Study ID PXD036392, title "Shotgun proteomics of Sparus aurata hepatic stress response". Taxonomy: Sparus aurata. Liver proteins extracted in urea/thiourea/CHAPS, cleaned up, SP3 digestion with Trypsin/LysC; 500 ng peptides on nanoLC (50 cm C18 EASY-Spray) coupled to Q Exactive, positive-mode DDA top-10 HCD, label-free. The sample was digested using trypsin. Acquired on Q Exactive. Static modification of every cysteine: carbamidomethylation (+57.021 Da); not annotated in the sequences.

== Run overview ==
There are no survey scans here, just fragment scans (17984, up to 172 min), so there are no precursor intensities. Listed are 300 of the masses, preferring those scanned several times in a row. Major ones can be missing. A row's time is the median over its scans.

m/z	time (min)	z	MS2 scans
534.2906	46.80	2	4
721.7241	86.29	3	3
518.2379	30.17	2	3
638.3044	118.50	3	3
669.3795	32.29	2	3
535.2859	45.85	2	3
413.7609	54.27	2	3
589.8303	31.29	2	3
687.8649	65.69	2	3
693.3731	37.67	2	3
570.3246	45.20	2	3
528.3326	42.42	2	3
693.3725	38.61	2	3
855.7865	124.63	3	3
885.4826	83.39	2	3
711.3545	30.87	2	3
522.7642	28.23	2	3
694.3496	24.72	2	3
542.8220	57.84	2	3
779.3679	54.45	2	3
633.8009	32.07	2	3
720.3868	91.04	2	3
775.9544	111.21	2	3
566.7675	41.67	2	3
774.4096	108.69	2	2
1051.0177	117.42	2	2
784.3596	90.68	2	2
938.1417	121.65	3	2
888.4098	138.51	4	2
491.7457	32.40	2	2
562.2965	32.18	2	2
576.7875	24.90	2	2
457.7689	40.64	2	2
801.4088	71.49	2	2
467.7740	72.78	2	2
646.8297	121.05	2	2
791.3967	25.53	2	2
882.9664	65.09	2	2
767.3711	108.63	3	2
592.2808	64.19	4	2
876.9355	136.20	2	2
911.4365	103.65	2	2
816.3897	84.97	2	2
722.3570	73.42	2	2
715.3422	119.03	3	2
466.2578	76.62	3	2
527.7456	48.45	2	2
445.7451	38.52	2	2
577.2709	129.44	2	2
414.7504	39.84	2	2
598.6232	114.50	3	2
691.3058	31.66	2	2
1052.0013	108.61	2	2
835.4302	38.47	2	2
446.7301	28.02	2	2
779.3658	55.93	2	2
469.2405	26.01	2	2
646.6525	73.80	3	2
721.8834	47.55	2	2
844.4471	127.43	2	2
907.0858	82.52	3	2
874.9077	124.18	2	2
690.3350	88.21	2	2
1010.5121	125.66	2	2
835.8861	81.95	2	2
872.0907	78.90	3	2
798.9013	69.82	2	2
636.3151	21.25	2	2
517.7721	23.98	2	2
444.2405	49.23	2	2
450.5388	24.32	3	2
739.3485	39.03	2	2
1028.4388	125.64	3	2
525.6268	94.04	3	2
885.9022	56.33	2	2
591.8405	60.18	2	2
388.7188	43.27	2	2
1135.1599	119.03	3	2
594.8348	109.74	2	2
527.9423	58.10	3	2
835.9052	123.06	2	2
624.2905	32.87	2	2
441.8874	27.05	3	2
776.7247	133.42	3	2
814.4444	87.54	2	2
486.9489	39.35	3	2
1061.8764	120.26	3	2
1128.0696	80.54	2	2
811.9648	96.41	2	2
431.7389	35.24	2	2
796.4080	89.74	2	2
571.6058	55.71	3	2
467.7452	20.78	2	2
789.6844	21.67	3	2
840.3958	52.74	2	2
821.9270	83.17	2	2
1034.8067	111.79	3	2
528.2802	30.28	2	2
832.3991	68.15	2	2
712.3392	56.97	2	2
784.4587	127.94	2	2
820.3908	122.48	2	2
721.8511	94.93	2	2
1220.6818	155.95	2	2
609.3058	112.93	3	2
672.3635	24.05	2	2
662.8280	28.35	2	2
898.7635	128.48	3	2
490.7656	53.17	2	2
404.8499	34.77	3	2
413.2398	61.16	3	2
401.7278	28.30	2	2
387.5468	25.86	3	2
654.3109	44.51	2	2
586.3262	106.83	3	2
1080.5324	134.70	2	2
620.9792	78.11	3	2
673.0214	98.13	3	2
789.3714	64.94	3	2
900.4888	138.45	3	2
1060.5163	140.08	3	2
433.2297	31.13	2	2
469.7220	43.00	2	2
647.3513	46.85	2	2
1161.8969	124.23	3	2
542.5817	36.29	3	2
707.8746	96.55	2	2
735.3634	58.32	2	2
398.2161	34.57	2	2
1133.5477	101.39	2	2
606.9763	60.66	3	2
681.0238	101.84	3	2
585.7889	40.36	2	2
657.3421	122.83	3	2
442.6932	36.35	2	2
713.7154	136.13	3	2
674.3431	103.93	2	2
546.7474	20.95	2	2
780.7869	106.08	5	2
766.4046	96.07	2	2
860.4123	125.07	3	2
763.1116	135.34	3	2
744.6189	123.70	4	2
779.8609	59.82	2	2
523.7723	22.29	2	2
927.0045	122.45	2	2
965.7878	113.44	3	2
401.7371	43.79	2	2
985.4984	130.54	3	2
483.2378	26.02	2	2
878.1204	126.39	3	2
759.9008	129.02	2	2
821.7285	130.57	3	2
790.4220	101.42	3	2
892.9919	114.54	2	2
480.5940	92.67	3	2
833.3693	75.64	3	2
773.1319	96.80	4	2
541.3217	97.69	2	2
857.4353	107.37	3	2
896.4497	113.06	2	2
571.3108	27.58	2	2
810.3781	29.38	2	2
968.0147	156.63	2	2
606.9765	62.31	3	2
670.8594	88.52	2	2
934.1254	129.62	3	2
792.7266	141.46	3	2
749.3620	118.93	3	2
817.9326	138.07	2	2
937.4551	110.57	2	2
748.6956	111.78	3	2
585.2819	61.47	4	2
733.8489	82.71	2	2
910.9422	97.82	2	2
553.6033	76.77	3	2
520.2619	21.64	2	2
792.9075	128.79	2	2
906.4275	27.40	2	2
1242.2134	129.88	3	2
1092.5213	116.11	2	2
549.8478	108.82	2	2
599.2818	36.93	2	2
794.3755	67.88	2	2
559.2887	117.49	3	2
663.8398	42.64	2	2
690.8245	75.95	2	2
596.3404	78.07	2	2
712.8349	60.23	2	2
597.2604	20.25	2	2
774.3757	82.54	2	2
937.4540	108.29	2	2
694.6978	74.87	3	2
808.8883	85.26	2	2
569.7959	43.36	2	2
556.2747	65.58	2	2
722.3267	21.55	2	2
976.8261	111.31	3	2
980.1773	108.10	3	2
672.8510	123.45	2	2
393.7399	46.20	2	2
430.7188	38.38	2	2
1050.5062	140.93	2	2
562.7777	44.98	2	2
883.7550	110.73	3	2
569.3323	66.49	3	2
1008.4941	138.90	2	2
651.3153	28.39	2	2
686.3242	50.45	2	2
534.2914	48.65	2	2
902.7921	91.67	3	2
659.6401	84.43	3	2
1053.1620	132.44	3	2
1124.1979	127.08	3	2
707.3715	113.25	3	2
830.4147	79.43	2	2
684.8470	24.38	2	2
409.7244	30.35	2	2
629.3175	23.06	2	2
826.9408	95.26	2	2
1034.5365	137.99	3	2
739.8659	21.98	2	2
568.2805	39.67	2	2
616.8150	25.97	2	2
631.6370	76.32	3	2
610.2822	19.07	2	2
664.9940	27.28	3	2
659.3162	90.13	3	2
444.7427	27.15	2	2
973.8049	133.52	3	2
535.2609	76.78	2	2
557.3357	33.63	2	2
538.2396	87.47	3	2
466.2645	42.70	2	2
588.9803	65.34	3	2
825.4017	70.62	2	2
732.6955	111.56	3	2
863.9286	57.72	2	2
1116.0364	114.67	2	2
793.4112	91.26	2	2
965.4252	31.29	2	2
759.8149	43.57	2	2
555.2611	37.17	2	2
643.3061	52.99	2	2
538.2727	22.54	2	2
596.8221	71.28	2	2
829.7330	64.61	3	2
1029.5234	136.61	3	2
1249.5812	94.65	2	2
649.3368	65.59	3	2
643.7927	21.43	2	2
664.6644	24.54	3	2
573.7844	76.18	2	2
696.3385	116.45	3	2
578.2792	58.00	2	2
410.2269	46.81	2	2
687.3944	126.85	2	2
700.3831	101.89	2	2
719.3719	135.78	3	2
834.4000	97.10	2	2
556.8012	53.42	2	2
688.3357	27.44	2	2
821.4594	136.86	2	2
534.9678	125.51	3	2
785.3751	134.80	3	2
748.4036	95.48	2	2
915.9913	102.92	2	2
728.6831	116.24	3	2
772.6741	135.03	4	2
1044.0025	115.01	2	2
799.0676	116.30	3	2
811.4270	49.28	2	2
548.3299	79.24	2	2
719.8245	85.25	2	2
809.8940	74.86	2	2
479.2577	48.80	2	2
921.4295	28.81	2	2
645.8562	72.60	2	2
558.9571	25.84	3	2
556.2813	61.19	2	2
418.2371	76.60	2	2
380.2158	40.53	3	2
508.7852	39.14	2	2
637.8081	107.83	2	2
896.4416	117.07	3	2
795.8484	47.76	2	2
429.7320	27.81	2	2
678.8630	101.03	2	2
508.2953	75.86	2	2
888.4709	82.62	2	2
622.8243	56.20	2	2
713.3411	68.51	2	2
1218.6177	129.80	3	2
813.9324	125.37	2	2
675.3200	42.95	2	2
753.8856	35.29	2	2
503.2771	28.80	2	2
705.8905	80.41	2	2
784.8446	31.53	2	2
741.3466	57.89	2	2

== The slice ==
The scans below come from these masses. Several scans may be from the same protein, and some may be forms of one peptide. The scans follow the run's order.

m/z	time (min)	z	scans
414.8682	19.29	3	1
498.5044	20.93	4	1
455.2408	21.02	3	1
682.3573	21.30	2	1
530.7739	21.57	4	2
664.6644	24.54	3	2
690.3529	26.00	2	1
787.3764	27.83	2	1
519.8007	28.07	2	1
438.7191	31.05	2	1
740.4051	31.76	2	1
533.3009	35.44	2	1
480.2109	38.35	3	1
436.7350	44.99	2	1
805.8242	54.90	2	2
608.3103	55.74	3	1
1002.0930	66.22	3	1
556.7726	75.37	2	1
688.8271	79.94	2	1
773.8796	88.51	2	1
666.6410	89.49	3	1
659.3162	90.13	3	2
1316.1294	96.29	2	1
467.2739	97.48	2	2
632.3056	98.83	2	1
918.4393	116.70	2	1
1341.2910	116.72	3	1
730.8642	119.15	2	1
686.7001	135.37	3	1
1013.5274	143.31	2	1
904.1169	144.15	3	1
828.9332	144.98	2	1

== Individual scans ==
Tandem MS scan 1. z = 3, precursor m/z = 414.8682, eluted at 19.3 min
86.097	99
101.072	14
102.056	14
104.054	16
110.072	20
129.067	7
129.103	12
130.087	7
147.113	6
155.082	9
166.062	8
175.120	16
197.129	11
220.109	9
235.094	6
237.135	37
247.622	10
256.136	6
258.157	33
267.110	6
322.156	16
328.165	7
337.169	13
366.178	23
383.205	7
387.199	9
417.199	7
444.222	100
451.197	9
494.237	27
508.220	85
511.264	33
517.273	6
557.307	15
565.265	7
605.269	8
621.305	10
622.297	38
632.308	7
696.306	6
Peak labels:
175.120: y1 +R
322.156: y2 +M[Oxidation]
451.197: y3 +E
508.220: y4 +G
621.305: y5 +L
237.135: b2 +VH
366.178: b3 +E
494.237: b4 +Q
247.622: b4^2
622.297: b5 +Q
258.157: y2-64
387.199: y3-64
444.222: y4-64
557.307: y5-64
605.269: b5-17
267.110: internal HE
86.097: imm L/I
101.072: imm Q
102.056: imm E
104.054: imm M
110.072: imm H
ID: VHEQQLGEM[Oxidation]R
Confidence: 99%
Close rivals: none close
Protein: Myosin-9 (MYH9, A0A671YF98)

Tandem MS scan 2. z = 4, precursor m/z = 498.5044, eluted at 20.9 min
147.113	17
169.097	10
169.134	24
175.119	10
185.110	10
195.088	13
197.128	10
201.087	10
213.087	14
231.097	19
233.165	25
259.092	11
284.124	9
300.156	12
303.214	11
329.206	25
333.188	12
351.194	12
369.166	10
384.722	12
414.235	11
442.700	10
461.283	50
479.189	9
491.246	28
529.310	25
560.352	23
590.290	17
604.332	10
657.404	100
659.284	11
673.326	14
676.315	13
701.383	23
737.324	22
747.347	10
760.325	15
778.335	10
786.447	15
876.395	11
Peak labels:
147.113: y1 +K
303.214: y2 +R
461.283: y4 +TG
560.352: y5 +V
657.404: y6 +P
329.206: y6^2
786.447: y7 +E
676.315: b7
384.722: y7-18^2
659.284: b7-17
300.156: internal VAE
ID: VNGNHGPVAETEEPVTGRK
Confidence: 90%
Close rivals: none close
Protein: Phenylalanine-4-hydroxylase (PAH, A0A671WT04)

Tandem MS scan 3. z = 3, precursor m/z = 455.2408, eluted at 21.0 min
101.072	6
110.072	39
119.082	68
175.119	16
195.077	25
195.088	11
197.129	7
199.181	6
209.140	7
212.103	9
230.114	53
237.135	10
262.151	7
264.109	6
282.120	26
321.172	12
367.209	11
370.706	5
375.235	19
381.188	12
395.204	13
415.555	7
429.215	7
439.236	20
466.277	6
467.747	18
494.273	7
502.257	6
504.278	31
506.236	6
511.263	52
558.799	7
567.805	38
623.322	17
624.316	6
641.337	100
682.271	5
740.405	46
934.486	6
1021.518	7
Peak labels:
175.119: y1 +R
262.151: y2 +S
375.235: y3 +L
504.278: y4 +E
641.337: y5 +H
321.172: y5^2
740.405: y6 +V
370.706: y6^2
439.236: y7^2 +H
934.486: y8 +G
467.747: y8^2
1021.518: y9 +S
511.263: y9^2
567.805: y10^2 +I
230.114: b2 +TQ
624.316: b6
623.322: y5-18
502.257: y9-18^2
558.799: y10-18^2
212.103: b2-18
195.088: internal GH
209.140: internal HV-28
237.135: internal HV
264.109: internal SGH-18
282.120: internal SGH
381.188: internal SGHV
395.204: internal ISGH
101.072: imm Q
110.072: imm H
ID: TQISGHVHELSR
Confidence: 99%
Close rivals: none close
Protein: Phenylalanine-4-hydroxylase (PAH, A0A671WT04)

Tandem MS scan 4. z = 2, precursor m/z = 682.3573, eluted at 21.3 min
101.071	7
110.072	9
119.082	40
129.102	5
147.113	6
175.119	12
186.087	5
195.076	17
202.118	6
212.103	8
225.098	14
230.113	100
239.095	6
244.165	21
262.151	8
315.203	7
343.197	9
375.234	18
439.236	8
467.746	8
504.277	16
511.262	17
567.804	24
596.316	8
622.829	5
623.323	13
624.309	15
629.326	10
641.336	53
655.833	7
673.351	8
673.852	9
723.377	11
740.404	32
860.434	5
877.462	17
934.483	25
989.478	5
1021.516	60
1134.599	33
The same neutral mass as scan 3, in a different charge state and at about the same time. Shared peaks include that scan's y5, y6, y7^2, y8, y8^2, y9, y9^2 and y10^2.
Peak labels:
175.119: y1 +R
262.151: y2 +S
375.234: y3 +L
504.277: y4 +E
641.336: y5 +H
740.404: y6 +V
877.462: y7 +H
439.236: y7^2
934.483: y8 +G
467.746: y8^2
1021.516: y9 +S
511.262: y9^2
1134.599: y10 +I
567.804: y10^2
230.113: b2 +TQ
343.197: b3 +I
624.309: b6 +SGH
723.377: b7 +V
860.434: b8 +H
989.478: b9 +E
623.323: y5-18
622.829: y11-18^2
212.103: b2-18
202.118: a2
315.203: a3
596.316: a6
673.351: p-18^2
101.071: imm Q
110.072: imm H
673.852: p-18^2 isotope
ID: TQISGHVHELSR
Confidence: 99%
Close rivals: none close
Protein: Phenylalanine-4-hydroxylase (PAH, A0A671WT04)

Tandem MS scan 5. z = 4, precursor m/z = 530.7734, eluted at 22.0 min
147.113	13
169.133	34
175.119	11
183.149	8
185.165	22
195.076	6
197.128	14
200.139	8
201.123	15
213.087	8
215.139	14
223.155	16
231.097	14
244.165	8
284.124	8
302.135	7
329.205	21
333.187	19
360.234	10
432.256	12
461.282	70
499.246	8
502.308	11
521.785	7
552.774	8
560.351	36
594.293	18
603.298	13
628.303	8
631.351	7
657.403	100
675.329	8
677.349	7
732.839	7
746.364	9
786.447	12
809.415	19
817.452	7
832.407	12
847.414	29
Against scan 2, the neutral mass is about 129.08 Da heavier. Shared peaks include scan 2's y1, y4, y5, y6, y6^2 and y7.
Peak labels:
147.113: y1 +K
360.234: y3 +GR
461.282: y4 +T
560.351: y5 +V
657.403: y6 +P
329.205: y6^2
786.447: y7 +E
552.774: b11^2
603.298: b12^2 +T
594.293: b12-18^2
169.133: internal PV-28
197.128: internal PV
201.123: internal VT
213.087: internal ET-18
231.097: internal ET
284.124: internal AET-18
302.135: internal AET
ID: KVN[Deamidated]GNHGPVAETEEPVTGRK
Confidence: 65%
Close rivals: KVNGN[Deamidated]HGPVAETEEPVTGRK [15%]
Protein: Phenylalanine-4-hydroxylase (PAH, A0A671WT04), if the peptide is right

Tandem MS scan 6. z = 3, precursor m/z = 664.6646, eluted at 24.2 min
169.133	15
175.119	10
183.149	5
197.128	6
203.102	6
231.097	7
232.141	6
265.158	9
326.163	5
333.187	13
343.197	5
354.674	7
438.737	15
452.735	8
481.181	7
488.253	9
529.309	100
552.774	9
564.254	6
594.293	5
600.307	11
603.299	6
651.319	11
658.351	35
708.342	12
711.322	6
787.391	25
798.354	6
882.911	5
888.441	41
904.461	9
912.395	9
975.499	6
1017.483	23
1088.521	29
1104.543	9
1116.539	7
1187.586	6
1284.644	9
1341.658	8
Peak labels:
175.119: y1 +R
232.141: y2 +G
333.187: y3 +T
529.309: y5 +PV
265.158: y5^2
658.351: y6 +E
787.391: y7 +E
888.441: y8 +T
1017.483: y9 +E
1088.521: y10 +A
1187.586: y11 +V
594.293: y11^2
1284.644: y12 +P
1341.658: y13 +G
882.911: y17^2
343.197: b3 +KVN[Deamidated]
651.319: b6 +GNH
326.163: b6^2
708.342: b7 +G
354.674: b7^2
904.461: b9 +PV
452.735: b9^2
975.499: b10 +A
488.253: b10^2
1104.543: b11 +E
552.774: b11^2
603.299: b12^2 +T
169.133: internal PV-28
197.128: internal PV
203.102: internal ET-28
231.097: internal ET
ID: KVN[Deamidated]GNHGPVAETEEPVTGR
Confidence: 95%
Close rivals: none close
Protein: Phenylalanine-4-hydroxylase (PAH, A0A671WT04)

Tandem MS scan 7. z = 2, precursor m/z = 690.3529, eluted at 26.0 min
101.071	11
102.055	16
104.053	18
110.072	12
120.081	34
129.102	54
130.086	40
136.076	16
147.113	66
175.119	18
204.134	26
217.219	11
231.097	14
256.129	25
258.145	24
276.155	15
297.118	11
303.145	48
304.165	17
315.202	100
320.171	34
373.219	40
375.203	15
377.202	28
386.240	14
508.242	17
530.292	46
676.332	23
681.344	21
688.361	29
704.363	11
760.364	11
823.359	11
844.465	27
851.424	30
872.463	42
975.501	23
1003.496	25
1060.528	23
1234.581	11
Peak labels:
147.113: y1 +K
276.155: y2 +E
377.202: y3 +T
508.242: y4 +M
704.363: y6 +PV
1060.528: y10
320.171: b2 +YR
676.332: b6
872.463: b8 +PV
1003.496: b9 +M
129.102: y1-18
130.086: y1-17
258.145: y2-18
303.145: b2-17
844.465: a8
975.501: a9
681.344: p-18^2
231.097: internal TE
256.129: internal PGT
102.055: imm E
104.053: imm M
136.076: imm Y
ID: YRPGTTPVMTEK
Confidence: 99%
Close rivals: none close
Protein: Proteasome subunit beta (LOC115579010, A0A671XE49)

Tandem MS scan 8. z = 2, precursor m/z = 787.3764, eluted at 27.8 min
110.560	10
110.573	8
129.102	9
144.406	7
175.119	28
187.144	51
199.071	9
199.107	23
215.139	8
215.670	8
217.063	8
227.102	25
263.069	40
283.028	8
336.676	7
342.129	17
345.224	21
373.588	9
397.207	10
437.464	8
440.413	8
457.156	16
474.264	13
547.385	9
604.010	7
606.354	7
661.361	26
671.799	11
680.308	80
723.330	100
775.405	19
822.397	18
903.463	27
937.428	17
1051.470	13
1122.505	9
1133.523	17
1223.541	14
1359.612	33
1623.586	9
Peak labels:
175.119: y1 +R
661.361: y6
775.405: y7 +N
903.463: y8 +Q
1133.523: y10 +DD
1359.612: y12 +PE
680.308: y12^2
215.139: b2 +TL
671.799: y12-17^2
187.144: a2
342.129: internal PED
457.156: internal PEDD
ID: TLPEDDQNGTQTVR
Confidence: 90%
Close rivals: none close
Protein: Solute carrier family 38 member 3 (SLC38A3, A0A671XPA6)

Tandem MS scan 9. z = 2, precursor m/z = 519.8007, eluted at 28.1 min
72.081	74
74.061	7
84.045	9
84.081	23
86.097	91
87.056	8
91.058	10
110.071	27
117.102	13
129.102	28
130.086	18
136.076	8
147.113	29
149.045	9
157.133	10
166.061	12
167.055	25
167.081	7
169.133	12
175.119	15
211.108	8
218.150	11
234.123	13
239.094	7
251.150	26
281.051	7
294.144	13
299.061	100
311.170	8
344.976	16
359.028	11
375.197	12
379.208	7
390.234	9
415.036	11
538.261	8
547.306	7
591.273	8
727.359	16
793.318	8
Peak labels:
147.113: y1 +K
218.150: y2 +A
547.306: y5 +SLE
251.150: b2 +LH
379.208: b3 +Q
129.102: y1-18
130.086: y1-17
84.045: imm E-18
84.081: imm K-17
86.097: imm L/I
110.071: imm H
ID: LHQISLEAK
Confidence: 99%
Close rivals: none close
Protein: AB hydrolase-1 domain-containing protein (A0A671WL38)

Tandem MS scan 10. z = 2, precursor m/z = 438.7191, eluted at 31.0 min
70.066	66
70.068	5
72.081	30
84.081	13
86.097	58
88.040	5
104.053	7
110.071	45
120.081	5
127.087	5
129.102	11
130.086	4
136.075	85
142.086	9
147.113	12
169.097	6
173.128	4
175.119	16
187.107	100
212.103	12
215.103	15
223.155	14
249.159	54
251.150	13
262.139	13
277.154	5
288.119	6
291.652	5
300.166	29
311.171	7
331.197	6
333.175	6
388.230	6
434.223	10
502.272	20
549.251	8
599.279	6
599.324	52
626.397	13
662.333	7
Peak labels:
147.113: y1 +K
262.139: y2 +D
333.175: y3 +A
434.223: y4 +T
549.251: y5 +D
662.333: y6 +L
215.103: b2 +DV
129.102: y1-18
130.086: y1-17
88.040: a1
187.107: a2
288.119: internal DTA
72.081: imm V
84.081: imm K-17
86.097: imm L/I
ID: DVLDTADK
Confidence: 99%
Close rivals: none close
Protein: Cytochrome c oxidase subunit 4 (Cox4b, A0A0F6MX34)

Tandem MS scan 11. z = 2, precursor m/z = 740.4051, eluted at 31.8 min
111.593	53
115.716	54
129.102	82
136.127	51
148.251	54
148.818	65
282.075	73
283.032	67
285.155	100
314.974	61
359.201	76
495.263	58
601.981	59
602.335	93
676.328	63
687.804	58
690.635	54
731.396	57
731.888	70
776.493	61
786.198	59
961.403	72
Peak labels:
359.201: y3 +PSR
602.335: y5 +SR
285.155: b3 +GIN
731.396: p-18^2
731.888: p-17^2
ID: GINLTHIESRPSR
Confidence: 90%
Close rivals: none close
Protein: Phenylalanine-4-hydroxylase (PAH, A0A671WT04)

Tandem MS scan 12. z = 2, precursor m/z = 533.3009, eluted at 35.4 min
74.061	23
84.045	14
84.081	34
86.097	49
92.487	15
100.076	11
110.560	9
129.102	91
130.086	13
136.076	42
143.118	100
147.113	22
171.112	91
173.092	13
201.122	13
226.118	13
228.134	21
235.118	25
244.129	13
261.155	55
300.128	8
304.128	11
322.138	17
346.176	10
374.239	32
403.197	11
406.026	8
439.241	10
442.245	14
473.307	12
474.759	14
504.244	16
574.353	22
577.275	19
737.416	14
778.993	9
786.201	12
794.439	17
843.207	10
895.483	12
Peak labels:
147.113: y1 +K
261.155: y2 +N
374.239: y3 +I
473.307: y4 +V
574.353: y5 +T
737.416: y6 +Y
794.439: y7 +G
895.483: y8 +T
171.112: b2 +VA
129.102: y1-18
130.086: y1-17
244.129: y2-17
439.241: y8-18^2
474.759: y9-18^2
143.118: a2
173.092: internal AT
201.122: internal TV
228.134: internal IN
304.128: internal TGY-18
322.138: internal TGY
74.061: imm T
84.081: imm K-17
86.097: imm L/I
136.076: imm Y
ID: VATGYTVINK
Confidence: 99%
Close rivals: none close
Protein: Homogentisate 1,2-dioxygenase (HGD, A0A671WMF0)

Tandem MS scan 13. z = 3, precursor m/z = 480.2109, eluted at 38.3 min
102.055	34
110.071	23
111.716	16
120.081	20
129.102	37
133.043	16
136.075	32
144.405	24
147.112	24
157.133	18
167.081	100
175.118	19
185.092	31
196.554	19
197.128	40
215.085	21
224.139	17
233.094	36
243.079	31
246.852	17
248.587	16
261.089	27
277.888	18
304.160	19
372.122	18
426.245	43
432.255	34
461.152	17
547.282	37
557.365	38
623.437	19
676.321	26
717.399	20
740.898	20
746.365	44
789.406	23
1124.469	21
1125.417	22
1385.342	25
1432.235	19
Peak labels:
147.112: y1 +K
432.255: y3 +ER
547.282: y4 +D
676.321: y5 +E
789.406: y6 +L
261.089: b2 +EM
129.102: y1-18
243.079: b2-18
372.122: b3-18
102.055: a1
233.094: a2
ID: EMEMELEDERK
Confidence: 99%
Close rivals: none close
Protein: Myosin-9 (MYH9, A0A671YF98)

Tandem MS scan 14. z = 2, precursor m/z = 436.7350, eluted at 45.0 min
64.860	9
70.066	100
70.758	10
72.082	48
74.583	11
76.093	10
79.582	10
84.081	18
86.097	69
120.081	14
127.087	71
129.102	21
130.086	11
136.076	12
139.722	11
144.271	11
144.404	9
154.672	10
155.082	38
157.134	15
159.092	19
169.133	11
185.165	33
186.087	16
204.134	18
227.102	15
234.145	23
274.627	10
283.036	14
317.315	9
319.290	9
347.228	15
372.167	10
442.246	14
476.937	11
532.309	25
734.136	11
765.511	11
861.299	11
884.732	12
Peak labels:
234.145: y2 +SK
347.228: y3 +L
532.309: y5 +GQ
155.082: b2 +GP
129.102: y1-18
130.086: y1-17
127.087: a2
186.087: internal GQ
372.167: internal WGQ
70.066: imm P
84.081: imm K-17
86.097: imm L/I
159.092: imm W
ID: GPWGQLSK
Confidence: 98%
Close rivals: none close
Protein: Cytochrome c oxidase subunit 4 (Cox4b, A0A0F6MX34)

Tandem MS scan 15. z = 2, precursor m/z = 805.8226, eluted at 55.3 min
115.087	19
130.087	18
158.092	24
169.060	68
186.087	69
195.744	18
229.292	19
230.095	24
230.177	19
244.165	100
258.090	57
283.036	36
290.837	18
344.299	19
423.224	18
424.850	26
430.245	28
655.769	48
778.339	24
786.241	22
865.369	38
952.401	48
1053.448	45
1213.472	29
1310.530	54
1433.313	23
Peak labels:
244.165: y2 +PK
430.245: y3 +W
778.339: y6 +GCM
865.369: y7 +S
952.401: y8 +S
1053.448: y9 +T
1213.472: y10 +C
1310.530: y11 +P
655.769: y11^2
186.087: b2 +NA
130.087: y1-17
169.060: b2-17
158.092: a2
230.095: internal PC-28
258.090: internal PC
ID: NADPCTSSGCMWPK
Confidence: 99%
Close rivals: none close
Protein: Metalloendopeptidase (LOC115586111, A0A671X9Q6)

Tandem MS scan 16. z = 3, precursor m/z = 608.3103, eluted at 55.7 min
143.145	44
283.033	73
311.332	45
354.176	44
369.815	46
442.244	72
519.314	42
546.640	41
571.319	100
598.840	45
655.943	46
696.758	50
Peak labels: none
ID: unassigned

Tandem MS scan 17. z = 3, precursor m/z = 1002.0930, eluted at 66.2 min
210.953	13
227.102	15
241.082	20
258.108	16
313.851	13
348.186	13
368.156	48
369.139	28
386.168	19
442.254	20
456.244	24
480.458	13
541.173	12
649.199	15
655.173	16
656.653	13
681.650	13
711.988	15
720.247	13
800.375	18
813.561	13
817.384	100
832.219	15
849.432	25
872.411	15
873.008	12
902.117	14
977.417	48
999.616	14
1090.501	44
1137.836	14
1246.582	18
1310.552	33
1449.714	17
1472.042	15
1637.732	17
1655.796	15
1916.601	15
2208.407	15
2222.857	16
Peak labels:
817.384: y7
977.417: y8 +C
1090.501: y9 +L
1246.582: y11 +GV
258.108: b2 +QE
386.168: b3 +Q
241.082: b2-17
368.156: b3-18
369.139: b3-17
227.102: internal PE
ID: QEQPESGGCTHASEEMGVLCPNGCELK
Confidence: 60%
Close rivals: none close
Protein: Fibrinogen beta chain (fgb, A0A671UJ46), if the peptide is right

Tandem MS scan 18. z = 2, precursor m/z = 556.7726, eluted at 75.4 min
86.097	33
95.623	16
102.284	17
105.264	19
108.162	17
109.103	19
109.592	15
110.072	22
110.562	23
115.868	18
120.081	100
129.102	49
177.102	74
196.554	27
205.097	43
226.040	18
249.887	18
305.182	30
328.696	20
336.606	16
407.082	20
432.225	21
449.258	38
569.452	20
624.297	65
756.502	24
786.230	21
Peak labels:
305.182: y3 +TGK
624.297: y6 +GFD
205.097: b2 +GF
129.102: y1-18
177.102: a2
432.225: internal FGNI
86.097: imm L/I
120.081: imm F
ID: GFGNIGFDTGK
Confidence: 90%
Close rivals: none close
Protein: Fibrinogen beta chain (fgb, A0A671UJ46)

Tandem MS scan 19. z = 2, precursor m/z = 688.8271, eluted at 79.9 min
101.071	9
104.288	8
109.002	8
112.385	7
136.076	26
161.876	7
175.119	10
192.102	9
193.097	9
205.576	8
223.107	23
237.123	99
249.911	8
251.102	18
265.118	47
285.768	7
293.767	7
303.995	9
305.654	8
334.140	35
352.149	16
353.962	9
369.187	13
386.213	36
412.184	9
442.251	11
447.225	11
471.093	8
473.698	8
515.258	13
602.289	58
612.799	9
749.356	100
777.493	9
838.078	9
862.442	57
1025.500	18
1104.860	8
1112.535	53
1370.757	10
Peak labels:
175.119: y1 +R
386.213: y3 +PN
515.258: y4 +E
602.289: y5 +S
749.356: y6 +F
862.442: y7 +L
1025.500: y8 +Y
1112.535: y9 +S
265.118: b2 +TY
352.149: b3 +S
369.187: y3-17
334.140: b3-18
237.123: a2
223.107: internal YS-28
251.102: internal YS
136.076: imm Y
ID: TYSYLFSEPNR
Confidence: 99%
Close rivals: none close
Protein: Carboxylic ester hydrolase (CEL, A0A671YWI1)

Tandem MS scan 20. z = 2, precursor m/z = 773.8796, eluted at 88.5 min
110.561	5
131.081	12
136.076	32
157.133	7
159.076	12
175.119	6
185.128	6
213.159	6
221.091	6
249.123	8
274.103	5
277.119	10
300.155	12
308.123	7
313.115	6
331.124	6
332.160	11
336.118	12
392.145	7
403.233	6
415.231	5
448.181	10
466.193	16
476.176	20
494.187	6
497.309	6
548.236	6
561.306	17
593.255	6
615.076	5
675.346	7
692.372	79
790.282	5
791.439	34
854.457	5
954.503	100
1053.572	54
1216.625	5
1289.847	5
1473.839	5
Peak labels:
175.119: y1 +R
692.372: y6
791.439: y7 +V
954.503: y8 +Y
1053.572: y9 +V
1216.625: y10 +Y
159.076: b2 +SA
274.103: b3 +D
331.124: b4 +G
494.187: b5 +Y
593.255: b6 +V
415.231: y4-17
675.346: y6-17
313.115: b4-18
476.176: b5-18
131.081: a2
466.193: a5
221.091: internal GY
332.160: internal PYA
336.118: internal DGY
136.076: imm Y
ID: SADGYVYVPYAVSR
Confidence: 99%
Close rivals: none close
Protein: Metalloendopeptidase (LOC115586111, A0A671X9Q6)

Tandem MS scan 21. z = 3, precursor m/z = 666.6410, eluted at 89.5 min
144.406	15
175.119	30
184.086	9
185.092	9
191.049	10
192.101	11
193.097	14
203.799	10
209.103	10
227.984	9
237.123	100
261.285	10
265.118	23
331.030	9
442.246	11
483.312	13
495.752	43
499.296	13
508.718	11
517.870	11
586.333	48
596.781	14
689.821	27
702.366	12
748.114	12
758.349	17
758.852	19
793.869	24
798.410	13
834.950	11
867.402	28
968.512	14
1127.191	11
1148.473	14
Peak labels:
175.119: y1 +R
499.296: y4 +PQV
586.333: y5 +S
798.410: y7 +PD
968.512: y9 +LG
596.781: y11^2 +SD[Cation:Na]
689.821: y12^2 +W
758.349: y13^2 +H
793.869: y14^2 +A
867.402: y15^2 +F
265.118: b2 +TY
237.123: a2
185.092: internal SP
209.103: internal AH
758.852: y13^2 isotope
ID: TYFAHWSDLGPDSPQVR, carrying a sodium ion in place of a proton (+21.982 Da) at an undetermined site
Confidence: 90%
Close rivals: none close
Protein: Alpha-2 globin (Q19LH2)

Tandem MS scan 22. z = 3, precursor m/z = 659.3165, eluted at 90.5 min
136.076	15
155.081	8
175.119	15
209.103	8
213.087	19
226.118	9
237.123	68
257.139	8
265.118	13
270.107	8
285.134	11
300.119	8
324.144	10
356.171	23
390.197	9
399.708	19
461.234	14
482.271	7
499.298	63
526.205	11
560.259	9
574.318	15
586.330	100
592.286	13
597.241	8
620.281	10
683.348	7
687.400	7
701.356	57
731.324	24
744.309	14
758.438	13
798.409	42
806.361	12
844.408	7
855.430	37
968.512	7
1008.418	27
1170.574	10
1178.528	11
Against scan 21, the neutral mass is about 21.97 Da lighter. The peaks in common include that scan's b2, y1, y4, y5, y7 and y9.
Peak labels:
175.119: y1 +R
499.298: y4 +PQV
586.330: y5 +S
701.356: y6 +D
798.409: y7 +P
399.708: y7^2
855.430: y8 +G
968.512: y9 +L
1170.574: y11 +SD
265.118: b2 +TY
620.281: b5 +FAH
806.361: b6 +W
1008.418: b8 +SD
1178.528: b10 +LG
482.271: y4-17
683.348: y6-18
237.123: a2
592.286: a5
155.081: internal GP
209.103: internal AH
213.087: internal PD
226.118: internal PQ
270.107: internal GPD
300.119: internal PDS
324.144: internal HW
526.205: internal HWSD
136.076: imm Y
ID: TYFAHWSDLGPDSPQVR
Confidence: 99%
Close rivals: none close
Protein: Alpha-2 globin (Q19LH2)
Further peaks fit a co-eluting peptide: HFAGFGNISTNAAIIANEK [z=3] - b2 285.134, b3 356.171, y3 390.197, y4 461.234, b5 560.259, y5 574.318, y6 687.400, b7 731.324, y7 758.438, b8 844.408

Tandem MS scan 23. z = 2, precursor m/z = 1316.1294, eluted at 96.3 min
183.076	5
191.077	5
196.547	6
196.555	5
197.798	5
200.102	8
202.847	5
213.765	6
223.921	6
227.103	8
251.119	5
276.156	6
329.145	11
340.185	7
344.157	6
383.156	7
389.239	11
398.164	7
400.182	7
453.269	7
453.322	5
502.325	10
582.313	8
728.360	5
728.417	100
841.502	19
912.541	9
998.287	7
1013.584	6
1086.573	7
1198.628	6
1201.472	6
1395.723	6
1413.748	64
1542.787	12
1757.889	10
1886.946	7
Peak labels:
276.156: y2 +EK
389.239: y3 +L
502.325: y4 +L
728.417: y6 +PE
841.502: y7 +L
912.541: y8 +A
1013.584: y9 +T
1413.748: y13
1542.787: y14 +E
1757.889: y16 +SQ
200.102: b2 +AQ
329.145: b3 +E
400.182: b4 +A
1395.723: y13-18
183.076: b2-17
383.156: b4-17
1201.472: b11-17
227.103: internal EP
340.185: internal LPE
344.157: internal SQQ
453.269: internal LPEL
582.313: internal PELLE
ID: AQEAMSQQSQEPESSTALPELLEK
Confidence: 99%
Close rivals: none close
Protein: Ribosome binding protein 1a (RRBP1, A0A671YV38)

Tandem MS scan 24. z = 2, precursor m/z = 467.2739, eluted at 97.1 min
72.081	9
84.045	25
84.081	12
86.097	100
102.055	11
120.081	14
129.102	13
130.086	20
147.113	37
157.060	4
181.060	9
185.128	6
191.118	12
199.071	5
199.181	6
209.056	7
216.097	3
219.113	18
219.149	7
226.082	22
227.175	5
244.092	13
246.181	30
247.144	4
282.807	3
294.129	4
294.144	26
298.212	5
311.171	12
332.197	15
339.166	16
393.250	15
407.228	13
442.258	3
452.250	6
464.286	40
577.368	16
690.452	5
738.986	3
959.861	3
Peak labels:
147.113: y1 +K
246.181: y2 +V
393.250: y3 +F
464.286: y4 +A
577.368: y5 +L
690.452: y6 +L
244.092: b2 +EN
129.102: y1-18
130.086: y1-17
226.082: b2-18
339.166: b3-18
452.250: b4-18
102.055: a1
216.097: a2
185.128: internal LA
191.118: internal AF-28
199.181: internal LL-28
219.113: internal AF
219.149: internal FV-28
227.175: internal LL
247.144: internal FV
298.212: internal LLA
332.197: internal LAF
72.081: imm V
84.045: imm E-18
84.081: imm K-17
86.097: imm L/I
120.081: imm F
ID: ENLLAFVK
Confidence: 99%
Close rivals: none close
Protein: Protein disulfide-isomerase (P4HB, A0A671TLY7)

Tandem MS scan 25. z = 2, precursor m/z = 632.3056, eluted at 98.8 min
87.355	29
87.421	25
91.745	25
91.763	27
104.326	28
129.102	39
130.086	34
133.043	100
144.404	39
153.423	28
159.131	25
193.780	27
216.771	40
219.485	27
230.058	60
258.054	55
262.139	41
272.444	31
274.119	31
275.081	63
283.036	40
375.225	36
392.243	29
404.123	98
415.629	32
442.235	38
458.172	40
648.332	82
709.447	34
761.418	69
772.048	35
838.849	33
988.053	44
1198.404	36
Peak labels:
262.139: y2 +DK
375.225: y3 +L
648.332: y5 +SW
761.418: y6 +I
275.081: b2 +CN
404.123: b3 +E
129.102: y1-18
130.086: y1-17
258.054: b2-17
133.043: a1
274.119: internal SW
ID: CNEVISWLDK
Confidence: 99%
Close rivals: none close
Protein: Heat shock protein 8 (HSPA8, A0A671U983)

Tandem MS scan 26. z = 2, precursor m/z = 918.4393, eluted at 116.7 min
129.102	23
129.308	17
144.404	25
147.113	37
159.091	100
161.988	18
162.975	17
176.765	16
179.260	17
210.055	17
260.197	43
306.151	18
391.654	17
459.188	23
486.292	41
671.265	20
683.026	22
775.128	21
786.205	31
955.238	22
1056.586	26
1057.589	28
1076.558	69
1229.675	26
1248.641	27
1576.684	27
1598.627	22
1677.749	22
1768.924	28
Peak labels: none
ID: not identified

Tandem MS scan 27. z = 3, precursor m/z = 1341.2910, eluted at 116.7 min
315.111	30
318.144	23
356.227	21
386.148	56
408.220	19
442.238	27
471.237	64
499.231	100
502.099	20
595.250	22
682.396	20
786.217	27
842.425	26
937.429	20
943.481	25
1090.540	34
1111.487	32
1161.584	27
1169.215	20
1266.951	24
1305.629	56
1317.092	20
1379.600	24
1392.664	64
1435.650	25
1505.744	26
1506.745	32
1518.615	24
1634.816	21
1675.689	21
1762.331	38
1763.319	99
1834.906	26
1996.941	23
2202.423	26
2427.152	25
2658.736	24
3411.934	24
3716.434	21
Peak labels:
682.396: y6
842.425: y7 +C
943.481: y8 +T
1090.540: y9 +F
1161.584: y10 +A
1305.629: y12 +GS
1392.664: y13 +S
1505.744: y14 +L
1996.941: y18
2427.152: y22
1762.331: y32^2
315.111: b3 +CPG
386.148: b4 +A
499.231: b5 +L
1111.487: b11
1435.650: b14 +PQV
471.237: a5
318.144: internal PYG
1506.745: y14 isotope
ID: CPGALPEGQNSPQVCPYGLYAEQLSGSAFTCPRPANK
Confidence: 90%
Close rivals: none close
Protein: Homogentisate 1,2-dioxygenase (HGD, A0A671WMF0)

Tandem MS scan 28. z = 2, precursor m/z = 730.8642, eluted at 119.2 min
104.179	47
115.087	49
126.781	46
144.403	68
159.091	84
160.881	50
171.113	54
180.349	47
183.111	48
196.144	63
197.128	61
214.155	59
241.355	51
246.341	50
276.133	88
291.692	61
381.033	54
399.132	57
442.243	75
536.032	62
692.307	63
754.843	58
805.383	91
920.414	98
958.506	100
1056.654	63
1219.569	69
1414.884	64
Peak labels:
692.307: y6
805.383: y7 +L
920.414: y8 +D
1219.569: y10 +WI
214.155: a2
159.091: imm W
ID: QIWIDLGMEEAR
Confidence: 90%
Close rivals: none close
Protein: Alanine--tRNA ligase (AARS, A0A671VHR4)

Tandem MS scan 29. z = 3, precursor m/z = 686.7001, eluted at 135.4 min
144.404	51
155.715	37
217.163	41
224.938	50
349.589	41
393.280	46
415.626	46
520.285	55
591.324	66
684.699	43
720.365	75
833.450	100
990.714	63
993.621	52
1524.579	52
Peak labels:
520.285: y4
591.324: y5 +A
720.365: y6 +E
833.450: y7 +L
ID: VQEQGSVVDAVILEAPFTR
Confidence: 60%
Close rivals: none close
Protein: AB hydrolase-1 domain-containing protein (A0A671WL38), if the peptide is right

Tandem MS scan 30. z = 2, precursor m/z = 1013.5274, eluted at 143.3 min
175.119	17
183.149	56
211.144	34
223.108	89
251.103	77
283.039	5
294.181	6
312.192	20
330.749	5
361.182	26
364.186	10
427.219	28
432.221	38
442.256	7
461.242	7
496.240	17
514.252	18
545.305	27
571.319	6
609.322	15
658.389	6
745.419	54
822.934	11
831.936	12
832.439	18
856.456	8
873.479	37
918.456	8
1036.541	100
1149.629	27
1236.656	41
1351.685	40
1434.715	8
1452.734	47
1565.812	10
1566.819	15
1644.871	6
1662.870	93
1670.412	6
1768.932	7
Peak labels:
175.119: y1 +R
361.182: y3 +GE
432.221: y4 +A
545.305: y5 +L
658.389: y6 +I
745.419: y7 +S
873.479: y8 +Q
1036.541: y9 +Y
1149.629: y10 +I
1236.656: y11 +S
1351.685: y12 +D
1452.734: y13 +T
1565.812: y14 +L
1662.870: y15 +P
831.936: y15^2
251.103: b2 +SY
364.186: b3 +I
461.242: b4 +P
856.456: y8-17
1434.715: y13-18
1644.871: y15-18
822.934: y15-18^2
223.108: a2
183.149: internal IP-28
211.144: internal IP
294.181: internal PLT-18
312.192: internal PLT
427.219: internal PLTD
514.252: internal PLTDS
832.439: y15^2 isotope
1566.819: y14 isotope
ID: SYIPLTDSIYQSILAGER
Confidence: 99%
Close rivals: none close
Protein: long-chain-fatty-acid--CoA ligase (SLC27A6, A0A671W167)

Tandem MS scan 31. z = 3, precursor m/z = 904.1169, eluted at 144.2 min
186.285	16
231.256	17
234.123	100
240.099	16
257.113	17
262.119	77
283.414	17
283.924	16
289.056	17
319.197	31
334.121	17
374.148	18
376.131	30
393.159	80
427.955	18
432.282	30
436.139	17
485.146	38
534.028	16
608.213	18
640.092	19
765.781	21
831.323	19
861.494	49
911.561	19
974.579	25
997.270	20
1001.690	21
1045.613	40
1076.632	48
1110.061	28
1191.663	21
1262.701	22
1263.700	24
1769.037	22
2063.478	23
Peak labels:
319.197: y3 +TAK
432.282: y4 +L
1076.632: y10
1191.663: y11 +D
1262.701: y12 +A
1110.061: y20^2
262.119: b2 +NF
393.159: b3 +M
376.131: b3-17
234.123: a2
374.148: internal NCV
1263.700: y12 isotope
ID: NFMVINCVAFDHADPSIFTVLTAK
Confidence: 90%
Close rivals: none close
Protein: Homogentisate 1,2-dioxygenase (HGD, A0A671WMF0)

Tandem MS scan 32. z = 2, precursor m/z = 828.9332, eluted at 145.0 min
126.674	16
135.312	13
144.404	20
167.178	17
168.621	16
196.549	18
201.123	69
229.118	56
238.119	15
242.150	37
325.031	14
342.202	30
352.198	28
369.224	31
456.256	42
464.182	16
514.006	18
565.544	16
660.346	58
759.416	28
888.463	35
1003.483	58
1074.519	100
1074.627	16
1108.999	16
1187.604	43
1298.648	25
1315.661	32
Peak labels:
369.224: y3 +PPR
456.256: y4 +S
660.346: y6 +GF
759.416: y7 +V
888.463: y8 +E
1003.483: y9 +D
1074.519: y10 +A
1187.604: y11 +L
1315.661: y12 +Q
229.118: b2 +DL
342.202: b3 +L
352.198: y3-17
201.123: a2
242.150: internal LQ
ID: DLLQLADEVGFSPPR
Confidence: 99%
Close rivals: none close
Protein: Arsenite methyltransferase (AS3MT, A0A671TYC6)

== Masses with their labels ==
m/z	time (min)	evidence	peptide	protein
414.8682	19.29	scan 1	VHEQQLGEM[Oxidation]R	MYH9
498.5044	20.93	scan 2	VNGNHGPVAETEEPVTGRK	PAH
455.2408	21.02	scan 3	TQISGHVHELSR	PAH
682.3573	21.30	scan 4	TQISGHVHELSR	PAH
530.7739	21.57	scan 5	KVN[Deamidated]GNHGPVAETEEPVTGRK (uncertain)	PAH, if the peptide is right
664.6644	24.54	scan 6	KVN[Deamidated]GNHGPVAETEEPVTGR	PAH
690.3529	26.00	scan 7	YRPGTTPVMTEK	Proteasome subunit beta (A0A671XE49)
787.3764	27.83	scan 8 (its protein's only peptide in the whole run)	TLPEDDQNGTQTVR	SLC38A3 (rests on one peptide)
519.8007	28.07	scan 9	LHQISLEAK	AB hydrolase-1 domain-containing protein (A0A671WL38)
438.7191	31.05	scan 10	DVLDTADK	Cox4b
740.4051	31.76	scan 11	GINLTHIESRPSR	PAH
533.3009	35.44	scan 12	VATGYTVINK	HGD
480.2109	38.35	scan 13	EMEMELEDERK	MYH9
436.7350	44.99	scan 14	GPWGQLSK	Cox4b
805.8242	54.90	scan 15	NADPCTSSGCMWPK	Metalloendopeptidase (A0A671X9Q6)
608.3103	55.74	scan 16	no label	-
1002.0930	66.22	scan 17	QEQPESGGCTHASEEMGVLCPNGCELK (uncertain)	fgb, if the peptide is right
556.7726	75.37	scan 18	GFGNIGFDTGK	fgb
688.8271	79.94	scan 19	TYSYLFSEPNR	CEL
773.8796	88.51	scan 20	SADGYVYVPYAVSR	Metalloendopeptidase (A0A671X9Q6)
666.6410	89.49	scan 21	TYFAHWSDLGPDSPQVR plus a sodium ion in place of a proton (+21.982 Da), site not determined	Alpha-2 globin (Q19LH2)
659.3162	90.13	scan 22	TYFAHWSDLGPDSPQVR	Alpha-2 globin (Q19LH2)
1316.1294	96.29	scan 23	AQEAMSQQSQEPESSTALPELLEK	RRBP1
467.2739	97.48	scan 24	ENLLAFVK	P4HB
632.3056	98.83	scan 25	CNEVISWLDK	HSPA8
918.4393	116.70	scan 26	no label	-
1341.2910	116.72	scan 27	CPGALPEGQNSPQVCPYGLYAEQLSGSAFTCPRPANK	HGD
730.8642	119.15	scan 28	QIWIDLGMEEAR	AARS
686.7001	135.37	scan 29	VQEQGSVVDAVILEAPFTR (uncertain)	AB hydrolase-1 domain-containing protein (A0A671WL38), if the peptide is right
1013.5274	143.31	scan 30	SYIPLTDSIYQSILAGER	SLC27A6
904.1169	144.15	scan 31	NFMVINCVAFDHADPSIFTVLTAK	HGD
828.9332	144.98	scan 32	DLLQLADEVGFSPPR	AS3MT

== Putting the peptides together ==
- Scans 1 and 13: 2 peptides of Myosin-9 (MYH9, A0A671YF98). These scans cover residues 1186-1195 and 1597-1607 of its 1961 residues.
- Scans 2, 3, 4, 6 and 11: 4 peptides of Phenylalanine-4-hydroxylase (PAH, A0A671WT04). These scans cover residues 7-26, 68-80 and 109-120 of its 467 residues. Scan 5 may belong here too.
- Scans 10 and 14: 2 peptides of Cytochrome c oxidase subunit 4 (Cox4b, A0A0F6MX34). These scans cover residues 61-68 and 76-83 of its 176 residues.
- Scans 12, 27 and 31: 3 peptides of Homogentisate 1,2-dioxygenase (HGD, A0A671WMF0). These scans cover residues 21-57, 249-258 and 291-314 of its 453 residues.
- Scans 15 and 20: 2 peptides of Metalloendopeptidase (LOC115586111, A0A671X9Q6). These scans cover residues 59-86 of its 256 residues.